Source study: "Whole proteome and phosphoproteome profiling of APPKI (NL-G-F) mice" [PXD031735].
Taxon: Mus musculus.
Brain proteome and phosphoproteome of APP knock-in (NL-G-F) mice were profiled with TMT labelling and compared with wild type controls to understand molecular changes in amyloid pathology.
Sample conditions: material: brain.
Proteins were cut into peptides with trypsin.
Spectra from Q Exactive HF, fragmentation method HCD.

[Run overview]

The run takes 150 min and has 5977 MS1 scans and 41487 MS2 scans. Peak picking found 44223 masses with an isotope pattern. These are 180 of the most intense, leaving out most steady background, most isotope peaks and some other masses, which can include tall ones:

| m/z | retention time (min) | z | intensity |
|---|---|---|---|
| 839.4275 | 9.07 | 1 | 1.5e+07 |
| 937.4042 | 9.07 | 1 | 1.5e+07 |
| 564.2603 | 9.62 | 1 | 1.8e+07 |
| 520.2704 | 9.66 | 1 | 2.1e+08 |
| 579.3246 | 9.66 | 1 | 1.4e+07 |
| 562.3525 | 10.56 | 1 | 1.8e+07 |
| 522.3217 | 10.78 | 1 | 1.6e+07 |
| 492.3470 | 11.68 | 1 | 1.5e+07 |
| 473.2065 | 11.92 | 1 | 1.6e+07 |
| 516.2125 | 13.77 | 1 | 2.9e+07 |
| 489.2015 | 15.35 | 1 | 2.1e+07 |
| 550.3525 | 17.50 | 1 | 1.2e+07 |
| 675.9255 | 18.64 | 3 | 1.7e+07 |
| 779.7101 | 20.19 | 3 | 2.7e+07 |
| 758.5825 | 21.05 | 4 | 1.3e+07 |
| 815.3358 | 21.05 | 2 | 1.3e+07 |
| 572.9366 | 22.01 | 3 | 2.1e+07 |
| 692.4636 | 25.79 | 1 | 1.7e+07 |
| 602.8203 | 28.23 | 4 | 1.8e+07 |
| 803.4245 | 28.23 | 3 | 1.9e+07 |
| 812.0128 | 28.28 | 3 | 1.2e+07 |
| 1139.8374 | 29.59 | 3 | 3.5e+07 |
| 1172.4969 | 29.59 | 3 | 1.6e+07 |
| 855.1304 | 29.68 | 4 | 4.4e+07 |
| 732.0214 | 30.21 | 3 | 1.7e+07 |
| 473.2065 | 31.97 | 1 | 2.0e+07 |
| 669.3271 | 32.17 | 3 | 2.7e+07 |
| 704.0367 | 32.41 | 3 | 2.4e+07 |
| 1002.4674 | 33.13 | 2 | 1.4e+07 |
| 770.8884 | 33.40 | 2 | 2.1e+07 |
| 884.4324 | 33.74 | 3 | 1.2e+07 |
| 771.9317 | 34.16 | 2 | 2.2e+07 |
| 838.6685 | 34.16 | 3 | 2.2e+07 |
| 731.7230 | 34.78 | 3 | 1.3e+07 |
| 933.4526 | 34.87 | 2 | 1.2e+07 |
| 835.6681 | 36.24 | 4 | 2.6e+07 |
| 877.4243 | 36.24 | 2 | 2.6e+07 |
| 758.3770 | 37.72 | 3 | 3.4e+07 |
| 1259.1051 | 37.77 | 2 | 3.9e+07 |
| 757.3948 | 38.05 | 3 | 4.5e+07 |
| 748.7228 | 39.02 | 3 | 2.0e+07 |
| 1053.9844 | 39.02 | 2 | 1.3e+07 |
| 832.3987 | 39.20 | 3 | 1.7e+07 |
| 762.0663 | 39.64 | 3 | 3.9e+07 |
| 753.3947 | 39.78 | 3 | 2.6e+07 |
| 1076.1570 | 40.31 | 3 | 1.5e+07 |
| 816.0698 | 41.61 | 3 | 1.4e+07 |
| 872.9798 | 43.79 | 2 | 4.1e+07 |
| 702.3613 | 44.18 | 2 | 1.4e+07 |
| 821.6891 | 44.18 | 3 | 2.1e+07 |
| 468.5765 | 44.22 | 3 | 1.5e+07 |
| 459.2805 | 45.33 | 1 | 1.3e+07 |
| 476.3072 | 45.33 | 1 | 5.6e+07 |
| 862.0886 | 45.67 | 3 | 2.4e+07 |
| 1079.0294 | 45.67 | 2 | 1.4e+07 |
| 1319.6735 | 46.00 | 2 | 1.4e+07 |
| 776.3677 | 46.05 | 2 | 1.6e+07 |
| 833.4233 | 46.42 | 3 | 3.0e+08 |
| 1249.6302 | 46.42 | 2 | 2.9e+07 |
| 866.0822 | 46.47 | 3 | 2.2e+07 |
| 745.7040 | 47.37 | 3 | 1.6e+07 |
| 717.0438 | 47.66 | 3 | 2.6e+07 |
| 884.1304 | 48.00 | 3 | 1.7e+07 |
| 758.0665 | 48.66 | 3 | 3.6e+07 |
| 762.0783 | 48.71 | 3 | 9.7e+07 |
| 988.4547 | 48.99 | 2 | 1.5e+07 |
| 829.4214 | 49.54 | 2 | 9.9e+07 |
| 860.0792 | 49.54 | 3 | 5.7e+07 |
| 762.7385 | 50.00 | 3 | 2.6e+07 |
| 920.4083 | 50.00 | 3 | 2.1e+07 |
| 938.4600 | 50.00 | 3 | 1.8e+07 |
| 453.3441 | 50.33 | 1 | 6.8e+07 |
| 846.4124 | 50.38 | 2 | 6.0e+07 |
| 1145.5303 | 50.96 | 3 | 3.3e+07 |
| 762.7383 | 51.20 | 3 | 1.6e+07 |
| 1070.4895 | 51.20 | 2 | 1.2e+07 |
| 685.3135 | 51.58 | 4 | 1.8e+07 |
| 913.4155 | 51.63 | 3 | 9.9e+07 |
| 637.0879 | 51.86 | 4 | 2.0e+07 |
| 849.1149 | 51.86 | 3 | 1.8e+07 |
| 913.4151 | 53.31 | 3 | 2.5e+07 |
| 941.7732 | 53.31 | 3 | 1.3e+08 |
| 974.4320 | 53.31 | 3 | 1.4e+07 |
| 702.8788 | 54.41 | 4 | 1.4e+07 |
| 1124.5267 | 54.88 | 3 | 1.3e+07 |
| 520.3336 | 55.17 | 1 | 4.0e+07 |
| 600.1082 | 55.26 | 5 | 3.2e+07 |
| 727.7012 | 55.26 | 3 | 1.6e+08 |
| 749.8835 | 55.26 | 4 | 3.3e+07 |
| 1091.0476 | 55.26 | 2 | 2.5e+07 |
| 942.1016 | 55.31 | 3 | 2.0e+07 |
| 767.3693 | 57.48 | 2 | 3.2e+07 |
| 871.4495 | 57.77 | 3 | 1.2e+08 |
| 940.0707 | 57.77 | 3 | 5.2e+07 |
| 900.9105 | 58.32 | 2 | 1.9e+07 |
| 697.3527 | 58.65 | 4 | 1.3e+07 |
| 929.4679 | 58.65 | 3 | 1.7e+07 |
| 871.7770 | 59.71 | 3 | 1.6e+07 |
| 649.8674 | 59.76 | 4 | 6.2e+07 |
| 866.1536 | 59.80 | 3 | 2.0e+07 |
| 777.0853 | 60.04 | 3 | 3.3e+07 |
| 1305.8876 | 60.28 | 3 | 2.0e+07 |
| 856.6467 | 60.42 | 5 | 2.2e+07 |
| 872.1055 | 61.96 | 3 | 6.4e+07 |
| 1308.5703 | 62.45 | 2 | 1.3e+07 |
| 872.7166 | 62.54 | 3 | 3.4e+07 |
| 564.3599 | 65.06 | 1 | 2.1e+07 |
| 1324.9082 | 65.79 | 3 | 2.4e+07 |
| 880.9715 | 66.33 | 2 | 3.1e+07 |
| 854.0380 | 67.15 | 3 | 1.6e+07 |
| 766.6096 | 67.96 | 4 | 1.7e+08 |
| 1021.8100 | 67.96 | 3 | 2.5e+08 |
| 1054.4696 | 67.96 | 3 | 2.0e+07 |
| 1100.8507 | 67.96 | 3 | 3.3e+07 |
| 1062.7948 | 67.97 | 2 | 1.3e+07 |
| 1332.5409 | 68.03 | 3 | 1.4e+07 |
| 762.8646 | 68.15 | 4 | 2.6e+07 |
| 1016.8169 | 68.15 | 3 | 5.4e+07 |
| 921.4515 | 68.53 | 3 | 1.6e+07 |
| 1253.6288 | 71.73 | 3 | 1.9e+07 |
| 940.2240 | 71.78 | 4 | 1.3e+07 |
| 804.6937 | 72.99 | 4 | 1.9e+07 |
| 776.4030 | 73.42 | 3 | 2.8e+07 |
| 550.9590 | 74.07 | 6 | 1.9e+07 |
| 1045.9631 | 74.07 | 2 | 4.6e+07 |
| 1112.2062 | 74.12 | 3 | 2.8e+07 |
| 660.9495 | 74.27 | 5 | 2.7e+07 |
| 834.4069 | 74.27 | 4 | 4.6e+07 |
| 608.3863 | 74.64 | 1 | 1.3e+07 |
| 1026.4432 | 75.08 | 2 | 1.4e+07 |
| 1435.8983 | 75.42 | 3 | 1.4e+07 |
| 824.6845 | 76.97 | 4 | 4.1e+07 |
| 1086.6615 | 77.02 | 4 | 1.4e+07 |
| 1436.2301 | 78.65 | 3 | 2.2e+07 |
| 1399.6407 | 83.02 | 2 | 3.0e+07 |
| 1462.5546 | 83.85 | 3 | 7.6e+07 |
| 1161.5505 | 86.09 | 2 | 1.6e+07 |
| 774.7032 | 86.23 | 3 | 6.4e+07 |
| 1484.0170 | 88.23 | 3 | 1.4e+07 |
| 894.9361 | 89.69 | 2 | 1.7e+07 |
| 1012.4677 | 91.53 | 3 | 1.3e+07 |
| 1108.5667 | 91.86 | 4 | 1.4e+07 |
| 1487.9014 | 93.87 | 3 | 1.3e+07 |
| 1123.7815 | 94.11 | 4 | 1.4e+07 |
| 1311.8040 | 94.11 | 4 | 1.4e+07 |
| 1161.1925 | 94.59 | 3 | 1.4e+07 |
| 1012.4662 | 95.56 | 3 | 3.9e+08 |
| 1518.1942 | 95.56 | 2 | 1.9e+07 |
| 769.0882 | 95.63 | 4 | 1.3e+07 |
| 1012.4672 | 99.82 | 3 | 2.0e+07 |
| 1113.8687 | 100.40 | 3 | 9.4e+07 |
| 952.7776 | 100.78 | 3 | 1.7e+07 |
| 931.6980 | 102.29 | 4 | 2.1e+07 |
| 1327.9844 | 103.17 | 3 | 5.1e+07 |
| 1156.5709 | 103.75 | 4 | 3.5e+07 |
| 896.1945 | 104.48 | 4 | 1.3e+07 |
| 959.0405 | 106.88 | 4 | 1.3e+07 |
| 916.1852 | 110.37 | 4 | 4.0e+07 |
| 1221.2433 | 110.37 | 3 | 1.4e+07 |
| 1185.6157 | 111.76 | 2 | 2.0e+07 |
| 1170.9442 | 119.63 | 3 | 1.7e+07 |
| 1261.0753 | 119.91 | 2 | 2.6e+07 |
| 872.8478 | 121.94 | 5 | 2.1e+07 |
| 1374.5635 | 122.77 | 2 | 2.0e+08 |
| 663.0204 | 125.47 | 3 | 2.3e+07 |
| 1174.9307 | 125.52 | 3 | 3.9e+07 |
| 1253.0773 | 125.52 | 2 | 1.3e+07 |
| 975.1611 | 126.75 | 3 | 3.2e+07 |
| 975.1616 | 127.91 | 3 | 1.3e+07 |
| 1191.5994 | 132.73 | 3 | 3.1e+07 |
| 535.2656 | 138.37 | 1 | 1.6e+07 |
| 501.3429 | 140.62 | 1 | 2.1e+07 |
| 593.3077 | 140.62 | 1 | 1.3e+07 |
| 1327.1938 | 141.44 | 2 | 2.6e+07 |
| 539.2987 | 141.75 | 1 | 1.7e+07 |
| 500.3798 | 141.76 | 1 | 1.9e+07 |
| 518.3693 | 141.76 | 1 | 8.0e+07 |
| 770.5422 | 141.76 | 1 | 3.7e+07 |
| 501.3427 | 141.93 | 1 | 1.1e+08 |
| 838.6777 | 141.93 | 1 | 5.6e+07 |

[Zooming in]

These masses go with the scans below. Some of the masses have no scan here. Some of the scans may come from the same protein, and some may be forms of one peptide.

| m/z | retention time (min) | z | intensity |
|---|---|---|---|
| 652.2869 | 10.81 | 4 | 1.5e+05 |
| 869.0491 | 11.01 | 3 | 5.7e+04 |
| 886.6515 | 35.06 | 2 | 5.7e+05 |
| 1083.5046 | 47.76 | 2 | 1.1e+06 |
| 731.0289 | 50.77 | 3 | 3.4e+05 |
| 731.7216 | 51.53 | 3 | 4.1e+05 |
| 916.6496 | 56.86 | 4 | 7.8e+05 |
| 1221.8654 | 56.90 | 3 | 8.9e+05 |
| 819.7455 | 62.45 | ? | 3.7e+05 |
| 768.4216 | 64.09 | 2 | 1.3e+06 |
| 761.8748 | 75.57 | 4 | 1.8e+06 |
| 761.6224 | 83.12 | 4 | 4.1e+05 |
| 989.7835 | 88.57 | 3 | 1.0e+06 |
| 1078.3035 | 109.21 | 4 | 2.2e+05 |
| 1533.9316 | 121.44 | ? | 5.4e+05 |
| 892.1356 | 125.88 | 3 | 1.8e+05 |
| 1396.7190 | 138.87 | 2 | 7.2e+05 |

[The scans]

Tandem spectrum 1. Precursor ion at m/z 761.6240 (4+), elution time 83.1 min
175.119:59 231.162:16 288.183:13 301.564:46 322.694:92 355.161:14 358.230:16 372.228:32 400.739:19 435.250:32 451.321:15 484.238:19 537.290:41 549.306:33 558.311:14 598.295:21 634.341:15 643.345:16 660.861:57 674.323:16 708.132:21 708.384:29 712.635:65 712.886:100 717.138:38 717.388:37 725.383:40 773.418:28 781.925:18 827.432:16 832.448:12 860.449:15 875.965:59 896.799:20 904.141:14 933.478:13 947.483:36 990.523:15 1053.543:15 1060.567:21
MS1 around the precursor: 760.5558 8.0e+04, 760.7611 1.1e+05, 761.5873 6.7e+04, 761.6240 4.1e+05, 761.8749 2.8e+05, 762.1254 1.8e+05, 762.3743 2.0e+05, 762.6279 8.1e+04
Candidates:
- [TMTpro]-RNS[Phospho]VGS[Phospho]LDSTIEGSVISSPRPHQR (confidence 0.98)
Protein: IQ motif and SEC7 domain-containing protein 2 (Iqsec2, Q5DU25)
Assigned peaks: 175.119: y1 +R, 537.290: y4 +PHQ, 660.861: y12++, 725.383: y13++ +E, 781.925: y14++ +I, 832.448: y15++ +T, 875.965: y16++ +S, 933.478: y17++ +D, 231.162: b1++ +[TMTpro]-R, 288.183: b2++ +N, 773.418: y6-NH3, 860.449: y7-NH3, 947.483: y8-NH3, 1060.567: y9-NH3, 322.694: b3-H3PO4++, 372.228: b4-H3PO4++, 400.739: b5-H3PO4++, 484.238: b6-H3PO4++, 598.295: b8-H3PO4++

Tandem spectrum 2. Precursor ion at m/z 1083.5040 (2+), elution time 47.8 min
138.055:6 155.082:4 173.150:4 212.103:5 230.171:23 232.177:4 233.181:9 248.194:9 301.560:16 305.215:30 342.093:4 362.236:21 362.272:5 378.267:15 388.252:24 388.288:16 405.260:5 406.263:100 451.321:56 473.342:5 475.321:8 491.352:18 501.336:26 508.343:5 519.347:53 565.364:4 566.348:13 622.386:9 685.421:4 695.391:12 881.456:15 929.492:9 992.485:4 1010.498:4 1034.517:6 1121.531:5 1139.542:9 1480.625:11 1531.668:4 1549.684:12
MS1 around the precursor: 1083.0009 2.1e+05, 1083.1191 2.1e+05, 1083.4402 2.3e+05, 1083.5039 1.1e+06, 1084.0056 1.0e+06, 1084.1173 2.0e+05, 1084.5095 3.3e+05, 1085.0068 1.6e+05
Candidates:
- [TMTpro]-TLPS[Phospho]EDEEGEEDK[TMTpro] (confidence 0.99)
Protein: Nesprin-1 (Syne1, Q6ZWR6)
Assigned peaks: 451.321: y1 +K[TMTpro], 566.348: y2 +D, 695.391: y3 +E, 881.456: y5 +GE, 1010.498: y6 +E, 1139.542: y7 +E, 406.263: b1 +[TMTpro]-T, 519.347: b2 +L, 992.485: y6-H2O, 1121.531: y7-H2O, 1549.684: y11-H3PO4, 501.336: b2-H2O, 685.421: b4-H3PO4, 929.492: b6-H3PO4, 378.267: a1, 491.352: a2, 1034.517: p-H3PO4++, 305.215: whole tag

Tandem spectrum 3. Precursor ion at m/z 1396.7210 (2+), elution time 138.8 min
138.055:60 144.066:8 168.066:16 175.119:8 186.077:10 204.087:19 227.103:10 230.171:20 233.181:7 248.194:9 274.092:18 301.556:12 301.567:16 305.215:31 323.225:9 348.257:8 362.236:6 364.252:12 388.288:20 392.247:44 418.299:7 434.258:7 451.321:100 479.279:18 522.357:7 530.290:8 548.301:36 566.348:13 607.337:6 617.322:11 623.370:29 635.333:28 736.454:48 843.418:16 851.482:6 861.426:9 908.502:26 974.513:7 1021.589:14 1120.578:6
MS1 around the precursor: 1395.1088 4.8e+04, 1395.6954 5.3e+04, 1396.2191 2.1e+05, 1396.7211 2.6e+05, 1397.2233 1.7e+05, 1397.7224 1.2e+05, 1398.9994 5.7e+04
Candidates:
- [TMTpro]-SSSS[Phospho]PELQTLQDILGDLGDK[TMTpro] with an M+1 precursor (confidence 0.65)
- [TMTpro]-SSS[Phospho]SPELQTLQDILGDLGDK[TMTpro] with an M+1 precursor (confidence 0.30)
These differ only in where the modification sits.
Protein: Tuberin (Tsc2, Q61037)
Assigned peaks under the best match: 451.321: y1 +K[TMTpro], 566.348: y2 +D, 623.370: y3 +G, 736.454: y4 +L, 851.482: y5 +D, 908.502: y6 +G, 1021.589: y7 +L, 392.247: b1 +[TMTpro]-S, 479.279: b2 +S, 548.301: b3-H2O, 635.333: b4-H3PO4, 861.426: b6-H3PO4, 974.513: b7-H3PO4, 364.252: a1, 227.103: internal PE, 305.215: whole tag

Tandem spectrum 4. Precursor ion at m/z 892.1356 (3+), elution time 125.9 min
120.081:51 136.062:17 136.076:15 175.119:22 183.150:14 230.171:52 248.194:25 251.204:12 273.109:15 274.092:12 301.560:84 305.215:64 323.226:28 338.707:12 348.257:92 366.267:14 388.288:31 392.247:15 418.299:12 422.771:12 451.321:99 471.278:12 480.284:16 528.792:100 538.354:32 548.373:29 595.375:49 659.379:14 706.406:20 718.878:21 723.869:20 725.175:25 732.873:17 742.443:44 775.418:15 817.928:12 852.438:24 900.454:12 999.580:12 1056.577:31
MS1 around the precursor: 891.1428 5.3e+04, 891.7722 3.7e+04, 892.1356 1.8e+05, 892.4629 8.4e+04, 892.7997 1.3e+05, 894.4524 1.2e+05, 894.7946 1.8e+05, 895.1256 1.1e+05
Candidates:
- [TMTpro]-SQRPVSN[Deamidated]S[Phospho]SSFLGSLFGSK[TMTpro] (confidence 0.60)
- [TMTpro]-SQRPVSNSS[Phospho]SFLGSLFGSK[TMTpro] with an M+1 precursor (confidence 0.10)
- [TMTpro]-SQRPVSNSSS[Phospho]FLGSLFGSK[TMTpro] with an M+1 precursor (confidence 0.10)
- [TMTpro]-SQRPVSNS[Phospho]SSFLGSLFGSK[TMTpro] with an M+1 precursor (confidence 0.05)
- something else (confidence 0.15)
Protein: IQ motif and SEC7 domain-containing protein 2 (Iqsec2, Q5DU25)
Assigned peaks under the best match: 451.321: y1 +K[TMTpro], 538.354: y2 +S, 595.375: y3 +G, 742.443: y4 +F, 999.580: y7 +GSL, 392.247: b1 +[TMTpro]-S, 338.707: b3++ +QR, 480.284: b6++ +PVS, 659.379: b3-NH3, 471.278: b6-H2O++, 1056.577: b7-H2O, 528.792: b7-H2O++, 732.873: b11-H3PO4++, 817.928: b13-H3PO4++, 120.081: Imm-F, 305.215: whole tag

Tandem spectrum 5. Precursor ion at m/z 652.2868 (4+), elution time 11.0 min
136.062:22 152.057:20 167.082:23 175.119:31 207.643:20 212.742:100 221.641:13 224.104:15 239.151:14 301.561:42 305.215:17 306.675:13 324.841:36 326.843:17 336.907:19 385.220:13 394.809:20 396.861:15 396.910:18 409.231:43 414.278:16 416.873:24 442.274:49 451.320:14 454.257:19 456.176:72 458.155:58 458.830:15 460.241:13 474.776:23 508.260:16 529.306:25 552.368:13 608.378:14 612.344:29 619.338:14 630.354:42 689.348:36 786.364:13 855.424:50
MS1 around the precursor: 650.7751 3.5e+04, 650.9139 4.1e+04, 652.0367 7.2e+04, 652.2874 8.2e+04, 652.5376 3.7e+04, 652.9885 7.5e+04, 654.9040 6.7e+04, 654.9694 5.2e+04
Candidates:
- [TMTpro]-HSTPSNSSNPSGPPS[Phospho]PNS[Phospho]PHR with an M+1 precursor (confidence 0.50)
- [TMTpro]-HSTPSNSSNPS[Phospho]GPPSPNS[Phospho]PHR with an M+1 precursor (confidence 0.05)
- something else (confidence 0.45)
These differ only in where the modification sits.
Protein: Serine/threonine-protein kinase MRCK beta (Cdc42bpb, Q7TT50), if the peptide is right
Assigned peaks under the best match: 175.119: y1 +R, 409.231: y3 +PH, 442.274: b1 +[TMTpro]-H, 221.641: b1++, 529.306: b2 +S, 630.354: b3 +T, 508.260: b7++, 689.348: y6-H3PO4, 612.344: b3-H2O, 306.675: b3-H2O++, 414.278: a1, 305.215: whole tag

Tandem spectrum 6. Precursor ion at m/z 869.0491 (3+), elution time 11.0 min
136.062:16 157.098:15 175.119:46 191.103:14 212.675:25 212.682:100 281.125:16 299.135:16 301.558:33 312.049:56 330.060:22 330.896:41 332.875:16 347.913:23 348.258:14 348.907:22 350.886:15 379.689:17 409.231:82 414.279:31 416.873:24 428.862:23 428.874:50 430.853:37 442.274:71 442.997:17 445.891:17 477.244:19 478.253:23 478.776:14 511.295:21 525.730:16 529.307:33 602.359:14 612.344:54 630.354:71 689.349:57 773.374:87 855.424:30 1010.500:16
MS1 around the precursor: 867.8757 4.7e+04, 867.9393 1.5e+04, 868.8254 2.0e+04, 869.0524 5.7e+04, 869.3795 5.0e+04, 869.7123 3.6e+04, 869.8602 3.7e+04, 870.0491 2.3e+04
Candidates:
- [TMTpro]-HSTPSNSSNPSGPPS[Phospho]PNS[Phospho]PHR (confidence 0.70)
- [TMTpro]-HSTPS[Phospho]NSSNPSGPPSPNS[Phospho]PHR (confidence 0.05)
- something else (confidence 0.25)
These differ only in where the modification sits.
Protein: Serine/threonine-protein kinase MRCK beta (Cdc42bpb, Q7TT50), if the peptide is right
Assigned peaks under the best match: 175.119: y1 +R, 409.231: y3 +PH, 442.274: b1 +[TMTpro]-H, 529.307: b2 +S, 630.354: b3 +T, 478.253: y4-H3PO4, 689.349: y6-H3PO4, 525.730: y9-H3PO4++, 511.295: b2-H2O, 612.344: b3-H2O, 414.279: a1, 602.359: a3, 281.125: internal PSN-H2O, 299.135: internal PSN

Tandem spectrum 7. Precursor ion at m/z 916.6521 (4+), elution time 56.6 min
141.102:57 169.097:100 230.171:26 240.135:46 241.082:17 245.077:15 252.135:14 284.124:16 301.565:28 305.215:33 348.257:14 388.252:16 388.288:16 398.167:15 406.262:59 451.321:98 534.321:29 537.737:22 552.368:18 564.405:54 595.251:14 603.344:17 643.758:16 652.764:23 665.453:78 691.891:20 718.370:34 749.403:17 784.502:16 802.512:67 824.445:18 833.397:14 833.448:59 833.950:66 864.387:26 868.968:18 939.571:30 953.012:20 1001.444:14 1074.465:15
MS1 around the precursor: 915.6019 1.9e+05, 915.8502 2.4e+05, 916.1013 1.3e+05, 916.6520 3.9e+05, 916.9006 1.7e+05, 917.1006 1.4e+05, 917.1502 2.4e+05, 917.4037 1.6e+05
Candidates:
- [TMTpro]-TQS[Phospho]DDS[Phospho]GDDDEEPAAPADNSELHHTLK[TMTpro] with an M+1 precursor (confidence 0.98)
Protein: Oxysterol-binding protein 2 (Osbp2, Q5QNQ6)
Assigned peaks: 451.321: y1 +K[TMTpro], 564.405: y2 +L, 665.453: y3 +T, 802.512: y4 +H, 939.571: y5 +H, 691.891: y9++, 749.403: y10++ +D, 833.448: y12++ +PA, 868.968: y13++ +A, 953.012: y15++ +PA, 406.262: b1 +[TMTpro]-T, 534.321: b2 +Q, 784.502: y4-H2O, 824.445: y12-H2O++, 603.344: b3-H3PO4, 718.370: b4-H3PO4, 833.397: b5-H3PO4, 141.102: internal PA-CO, 169.097: internal PA, 240.135: internal PAA, 245.077: internal DE, 284.124: internal PAD, 398.167: internal PADN, 305.215: whole tag, 833.950: y12++ isotope

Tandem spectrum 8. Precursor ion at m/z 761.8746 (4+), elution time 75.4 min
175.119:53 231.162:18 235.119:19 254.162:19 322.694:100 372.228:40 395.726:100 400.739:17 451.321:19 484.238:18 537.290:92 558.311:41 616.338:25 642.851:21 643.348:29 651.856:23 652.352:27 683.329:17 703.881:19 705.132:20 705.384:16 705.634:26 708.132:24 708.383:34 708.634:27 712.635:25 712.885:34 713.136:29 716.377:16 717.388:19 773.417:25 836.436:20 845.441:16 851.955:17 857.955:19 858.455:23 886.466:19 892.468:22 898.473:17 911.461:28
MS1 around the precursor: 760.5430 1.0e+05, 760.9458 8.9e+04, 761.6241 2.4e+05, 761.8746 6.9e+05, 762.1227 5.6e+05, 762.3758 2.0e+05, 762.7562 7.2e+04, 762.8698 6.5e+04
Candidates:
- [TMTpro]-RNS[Phospho]VGSLDSTIEGSVISS[Phospho]PRPHQR with an M+1 precursor (confidence 0.65)
- [TMTpro]-RNS[Phospho]VGSLDSTIEGSVIS[Phospho]SPRPHQR with an M+1 precursor (confidence 0.05)
- something else (confidence 0.30)
These differ only in where the modification sits.
Protein: IQ motif and SEC7 domain-containing protein 2 (Iqsec2, Q5DU25), if the peptide is right
Assigned peaks under the best match: 175.119: y1 +R, 537.290: y4 +PHQ, 395.726: y6++ +PR, 231.162: b1++ +[TMTpro]-R, 773.417: y6-NH3, 651.856: y12-H3PO4++, 716.377: y13-H3PO4++, 322.694: b3-H3PO4++, 372.228: b4-H3PO4++, 400.739: b5-H3PO4++, 484.238: b6-H2O++, 558.311: b8-H3PO4++, 652.352: b10-H3PO4++, 845.441: b14-H3PO4++, 235.119: internal PH, 254.162: internal PR

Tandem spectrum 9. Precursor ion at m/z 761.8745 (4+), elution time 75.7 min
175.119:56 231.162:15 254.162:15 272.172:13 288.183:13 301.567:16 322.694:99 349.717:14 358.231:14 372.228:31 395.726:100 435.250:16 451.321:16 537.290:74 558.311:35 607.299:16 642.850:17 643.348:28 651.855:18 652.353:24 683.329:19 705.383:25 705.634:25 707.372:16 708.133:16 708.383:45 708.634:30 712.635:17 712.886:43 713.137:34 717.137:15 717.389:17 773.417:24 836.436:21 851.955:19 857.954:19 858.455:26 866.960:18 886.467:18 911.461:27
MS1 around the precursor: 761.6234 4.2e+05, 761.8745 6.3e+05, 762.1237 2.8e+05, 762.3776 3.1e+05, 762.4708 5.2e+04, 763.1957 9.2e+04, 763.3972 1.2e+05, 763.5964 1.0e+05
Candidates:
- [TMTpro]-RNS[Phospho]VGSLDSTIEGSVISS[Phospho]PRPHQR with an M+1 precursor (confidence 0.55)
- something else (confidence 0.45)
Protein: IQ motif and SEC7 domain-containing protein 2 (Iqsec2, Q5DU25), if the peptide is right
Assigned peaks: 175.119: y1 +R, 537.290: y4 +PHQ, 395.726: y6++ +PR, 231.162: b1++ +[TMTpro]-R, 288.183: b2++ +N, 607.299: b8++, 773.417: y6-NH3, 651.855: y12-H3PO4++, 866.960: y16-H3PO4++, 322.694: b3-H3PO4++, 372.228: b4-H3PO4++, 558.311: b8-H3PO4++, 652.353: b10-H3PO4++, 254.162: internal PR

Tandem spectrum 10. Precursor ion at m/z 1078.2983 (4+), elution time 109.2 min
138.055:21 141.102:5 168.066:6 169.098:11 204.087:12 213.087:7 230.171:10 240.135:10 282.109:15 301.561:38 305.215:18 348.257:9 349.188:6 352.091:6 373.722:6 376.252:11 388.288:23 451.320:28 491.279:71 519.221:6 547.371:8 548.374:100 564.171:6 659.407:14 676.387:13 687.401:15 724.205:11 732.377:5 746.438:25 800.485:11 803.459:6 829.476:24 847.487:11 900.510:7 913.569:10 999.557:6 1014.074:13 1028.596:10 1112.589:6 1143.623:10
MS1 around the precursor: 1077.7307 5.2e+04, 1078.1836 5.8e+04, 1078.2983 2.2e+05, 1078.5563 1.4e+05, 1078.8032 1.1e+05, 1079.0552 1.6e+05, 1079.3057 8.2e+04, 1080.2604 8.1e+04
Candidates:
- K[TMTpro]PESGPGTTTVDWTSADNVLDGASFMPK[TMTpro]NSC[Carbamidomethyl]K[TMTpro] (confidence 0.35)
- [TMTpro]-KPESGPGTTTVDWTSADNVLDGASFMPK[TMTpro]NSC[Carbamidomethyl]K[TMTpro] (confidence 0.20)
- something else (confidence 0.45)
These differ only in where the modification sits.
Protein: Oxysterol-binding protein 2 (Osbp2, Q5QNQ6), if the peptide is right
Assigned peaks under the best match: 451.320: y1 +K[TMTpro], 659.407: b3 +K[TMTpro]PE, 746.438: b4 +S, 373.722: b4++, 803.459: b5 +G, 900.510: b6 +P, 305.215: whole tag

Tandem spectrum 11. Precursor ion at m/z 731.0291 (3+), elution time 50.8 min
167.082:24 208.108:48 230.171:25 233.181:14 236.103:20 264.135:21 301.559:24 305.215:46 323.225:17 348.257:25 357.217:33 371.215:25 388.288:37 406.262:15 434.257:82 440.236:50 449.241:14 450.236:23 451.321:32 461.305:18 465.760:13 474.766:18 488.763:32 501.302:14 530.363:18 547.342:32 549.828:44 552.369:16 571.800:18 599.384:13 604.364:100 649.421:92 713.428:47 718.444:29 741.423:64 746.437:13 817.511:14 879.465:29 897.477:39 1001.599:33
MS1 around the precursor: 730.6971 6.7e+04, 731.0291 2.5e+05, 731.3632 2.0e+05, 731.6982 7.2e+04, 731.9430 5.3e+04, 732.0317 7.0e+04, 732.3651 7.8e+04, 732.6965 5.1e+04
Candidates:
- [TMTpro]-EIGHSS[Phospho]PPSVS[Phospho]PK[TMTpro]T (confidence 0.60)
- [TMTpro]-EIGHS[Phospho]SPPSVS[Phospho]PK[TMTpro]T (confidence 0.30)
These differ only in where the modification sits.
Protein: Lysosomal cholesterol signaling protein (Gpr155, A2AWR3)
Assigned peaks under the best match: 552.369: y2 +K[TMTpro]T, 649.421: y3 +P, 434.257: b1 +[TMTpro]-E, 547.342: b2 +I, 604.364: b3 +G, 741.423: b4 +H, 371.215: b4++, 718.444: y4-H3PO4, 817.511: y5-H3PO4, 1001.599: y7-H3PO4, 501.302: y7-H3PO4++, 549.828: y8-H3PO4++, 897.477: b6-H3PO4, 449.241: b6-H3PO4++, 406.262: a1, 713.428: a4, 530.363: internal PK[TMTpro], 305.215: whole tag

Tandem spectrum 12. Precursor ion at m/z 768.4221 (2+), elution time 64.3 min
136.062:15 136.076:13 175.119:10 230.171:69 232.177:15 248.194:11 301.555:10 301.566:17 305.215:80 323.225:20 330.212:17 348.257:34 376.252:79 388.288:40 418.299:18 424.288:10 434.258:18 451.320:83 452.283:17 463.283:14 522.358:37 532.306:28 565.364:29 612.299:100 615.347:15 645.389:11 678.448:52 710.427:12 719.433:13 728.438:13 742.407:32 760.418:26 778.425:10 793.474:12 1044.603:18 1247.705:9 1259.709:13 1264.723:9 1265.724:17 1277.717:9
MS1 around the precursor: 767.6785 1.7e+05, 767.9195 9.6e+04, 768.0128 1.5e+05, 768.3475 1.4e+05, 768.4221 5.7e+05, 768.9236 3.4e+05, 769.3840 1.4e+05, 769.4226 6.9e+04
Candidates:
- [TMTpro]-ASS[Phospho]LDLNK[TMTpro] (confidence 0.98)
Protein: RalBP1-associated Eps domain-containing protein 2 (Reps2, Q80XA6)
Assigned peaks: 451.320: y1 +K[TMTpro], 565.364: y2 +N, 678.448: y3 +L, 793.474: y4 +D, 376.252: b1 +[TMTpro]-A, 463.283: b2 +S, 532.306: b3-H3PO4, 645.389: b4-H3PO4, 760.418: b5-H3PO4, 348.257: a1, 719.433: p-H3PO4++, 305.215: whole tag

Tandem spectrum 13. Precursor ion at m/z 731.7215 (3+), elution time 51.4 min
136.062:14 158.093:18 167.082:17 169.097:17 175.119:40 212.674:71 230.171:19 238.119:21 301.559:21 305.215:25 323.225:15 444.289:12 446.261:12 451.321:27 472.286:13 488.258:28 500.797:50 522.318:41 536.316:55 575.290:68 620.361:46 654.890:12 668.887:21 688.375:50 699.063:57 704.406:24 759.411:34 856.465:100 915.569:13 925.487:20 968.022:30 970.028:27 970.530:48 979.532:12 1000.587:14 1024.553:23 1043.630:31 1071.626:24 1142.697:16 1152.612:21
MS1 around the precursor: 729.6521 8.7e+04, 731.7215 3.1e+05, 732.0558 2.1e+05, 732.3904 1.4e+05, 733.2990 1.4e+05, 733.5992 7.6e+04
Candidates:
- [TMTpro]-RPAGGSLGAVS[Phospho]PALSGGQAR (confidence 0.99)
Protein: Ras-related protein Rab-12 (Rab12, P35283)
Assigned peaks: 175.119: y1 +R, 488.258: y5, 575.290: y6 +S, 688.375: y7 +L, 759.411: y8 +A, 856.465: y9 +P, 472.286: b7++, 1000.587: b8 +G, 500.797: b8++, 1071.626: b9 +A, 536.316: b9++, 158.093: y1-NH3, 925.487: y10-H3PO4, 1024.553: y11-H3PO4, 1152.612: y13-H3PO4, 620.361: b11-H3PO4++, 668.887: b12-H3PO4++, 704.406: b13-H3PO4++, 1043.630: a9, 699.063: p-H3PO4+++, 169.097: internal PA, 305.215: whole tag

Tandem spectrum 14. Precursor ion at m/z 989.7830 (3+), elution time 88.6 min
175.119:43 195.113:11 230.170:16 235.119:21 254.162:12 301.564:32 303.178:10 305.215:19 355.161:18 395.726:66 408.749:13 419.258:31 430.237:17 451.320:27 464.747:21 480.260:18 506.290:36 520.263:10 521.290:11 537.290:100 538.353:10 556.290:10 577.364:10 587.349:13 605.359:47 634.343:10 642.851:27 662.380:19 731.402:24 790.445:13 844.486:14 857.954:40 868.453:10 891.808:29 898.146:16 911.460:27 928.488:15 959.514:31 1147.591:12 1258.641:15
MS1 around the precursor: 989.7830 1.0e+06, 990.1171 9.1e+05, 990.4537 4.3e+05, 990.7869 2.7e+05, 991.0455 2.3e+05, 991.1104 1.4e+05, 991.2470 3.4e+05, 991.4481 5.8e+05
Candidates:
- [TMTpro]-NSVGS[Phospho]LDSTIEGSVIS[Phospho]S[Phospho]PRPHQR (confidence 0.50)
- [TMTpro]-NSVGS[Phospho]LDSTIEGS[Phospho]VISS[Phospho]PRPHQR (confidence 0.35)
- [TMTpro]-NSVGS[Phospho]LDS[Phospho]TIEGSVISS[Phospho]PRPHQR (confidence 0.10)
These differ only in where the modification sits.
Protein: IQ motif and SEC7 domain-containing protein 2 (Iqsec2, Q5DU25)
Assigned peaks under the best match: 175.119: y1 +R, 303.178: y2 +Q, 537.290: y4 +PH, 790.445: y6 +PR, 395.726: y6++, 419.258: b1 +[TMTpro]-N, 506.290: b2 +S, 605.359: b3 +V, 662.380: b4 +G, 520.263: y4-NH3, 430.237: y7-H3PO4++, 587.349: b3-H2O, 731.402: b5-H3PO4, 844.486: b6-H3PO4, 959.514: b7-H3PO4, 1147.591: b9-H3PO4, 577.364: a3, 235.119: internal PH, 254.162: internal PR, 305.215: whole tag

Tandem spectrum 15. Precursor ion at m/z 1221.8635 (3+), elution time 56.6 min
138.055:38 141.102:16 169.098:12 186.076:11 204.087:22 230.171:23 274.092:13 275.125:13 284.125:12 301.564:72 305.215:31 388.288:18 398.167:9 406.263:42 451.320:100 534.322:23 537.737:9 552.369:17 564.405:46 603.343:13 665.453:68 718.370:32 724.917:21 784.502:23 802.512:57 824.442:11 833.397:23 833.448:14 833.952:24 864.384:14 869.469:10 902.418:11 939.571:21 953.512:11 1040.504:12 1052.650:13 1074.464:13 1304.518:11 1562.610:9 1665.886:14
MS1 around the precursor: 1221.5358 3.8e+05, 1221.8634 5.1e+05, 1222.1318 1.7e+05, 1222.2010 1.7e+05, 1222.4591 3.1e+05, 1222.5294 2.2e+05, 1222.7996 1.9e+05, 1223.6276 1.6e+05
Candidates:
- [TMTpro]-TQS[Phospho]DDS[Phospho]GDDDEEPAAPADNSELHHTLK[TMTpro] with an M+1 precursor (confidence 0.85)
- something else (confidence 0.15)
Protein: Oxysterol-binding protein 2 (Osbp2, Q5QNQ6)
Assigned peaks: 451.320: y1 +K[TMTpro], 564.405: y2 +L, 665.453: y3 +T, 802.512: y4 +H, 939.571: y5 +H, 1052.650: y6 +L, 1665.886: y12, 833.448: y12++, 406.263: b1 +[TMTpro]-T, 534.322: b2 +Q, 784.502: y4-H2O, 824.442: y12-H2O++, 603.343: b3-H3PO4, 718.370: b4-H3PO4, 833.397: b5-H3PO4, 141.102: internal PA-CO, 169.098: internal PA, 275.125: internal HH, 284.125: internal PAD, 398.167: internal PADN, 305.215: whole tag, 833.952: y12++ isotope

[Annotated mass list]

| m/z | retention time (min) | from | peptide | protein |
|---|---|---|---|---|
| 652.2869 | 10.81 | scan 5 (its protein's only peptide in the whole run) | [TMTpro]-HSTPSNSSNPSGPPS[Phospho]PNS[Phospho]PHR with an M+1 precursor (only a guess) | Cdc42bpb, if the peptide is right (rests on one peptide) |
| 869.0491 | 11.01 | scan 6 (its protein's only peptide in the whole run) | [TMTpro]-HSTPSNSSNPSGPPS[Phospho]PNS[Phospho]PHR (uncertain) | Cdc42bpb, if the peptide is right (rests on one peptide) |
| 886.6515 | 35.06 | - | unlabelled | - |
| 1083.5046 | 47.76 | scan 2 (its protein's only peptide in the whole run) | [TMTpro]-TLPS[Phospho]EDEEGEEDK[TMTpro] | Syne1 (rests on one peptide) |
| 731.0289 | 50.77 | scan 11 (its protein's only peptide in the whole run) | [TMTpro]-EIGHSS[Phospho]PPSVS[Phospho]PK[TMTpro]T (site uncertain) | Gpr155 (rests on one peptide) |
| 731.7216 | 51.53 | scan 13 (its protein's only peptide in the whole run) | [TMTpro]-RPAGGSLGAVS[Phospho]PALSGGQAR | Rab12 (rests on one peptide) |
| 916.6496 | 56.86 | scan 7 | [TMTpro]-TQS[Phospho]DDS[Phospho]GDDDEEPAAPADNSELHHTLK[TMTpro] with an M+1 precursor | Osbp2 |
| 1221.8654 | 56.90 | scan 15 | [TMTpro]-TQS[Phospho]DDS[Phospho]GDDDEEPAAPADNSELHHTLK[TMTpro] with an M+1 precursor | Osbp2 |
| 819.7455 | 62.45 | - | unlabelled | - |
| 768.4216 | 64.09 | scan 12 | [TMTpro]-ASS[Phospho]LDLNK[TMTpro] | Reps2 |
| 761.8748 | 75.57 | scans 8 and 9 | [TMTpro]-RNS[Phospho]VGSLDSTIEGSVISS[Phospho]PRPHQR with an M+1 precursor (uncertain) | Iqsec2, if the peptide is right |
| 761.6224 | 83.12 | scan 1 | [TMTpro]-RNS[Phospho]VGS[Phospho]LDSTIEGSVISSPRPHQR | Iqsec2 |
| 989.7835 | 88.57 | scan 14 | [TMTpro]-NSVGS[Phospho]LDSTIEGSVIS[Phospho]S[Phospho]PRPHQR (site uncertain) | Iqsec2 |
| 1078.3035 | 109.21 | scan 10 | K[TMTpro]PESGPGTTTVDWTSADNVLDGASFMPK[TMTpro]NSC[Carbamidomethyl]K[TMTpro] (only a guess) | Osbp2, if the peptide is right |
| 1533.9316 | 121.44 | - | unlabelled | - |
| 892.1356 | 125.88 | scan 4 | [TMTpro]-SQRPVSN[Deamidated]S[Phospho]SSFLGSLFGSK[TMTpro] (modification uncertain) | Iqsec2 |
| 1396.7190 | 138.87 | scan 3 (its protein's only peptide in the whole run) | [TMTpro]-SSSS[Phospho]PELQTLQDILGDLGDK[TMTpro] with an M+1 precursor (site uncertain) | Tsc2 (rests on one peptide) |

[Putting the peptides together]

- Scans 1, 4 and 14: 3 peptides of IQ motif and SEC7 domain-containing protein 2 (Iqsec2, Q5DU25). These scans cover residues 1146-1169 and 1184-1202 of its 1478 residues. Scans 8 and 9 may belong here too.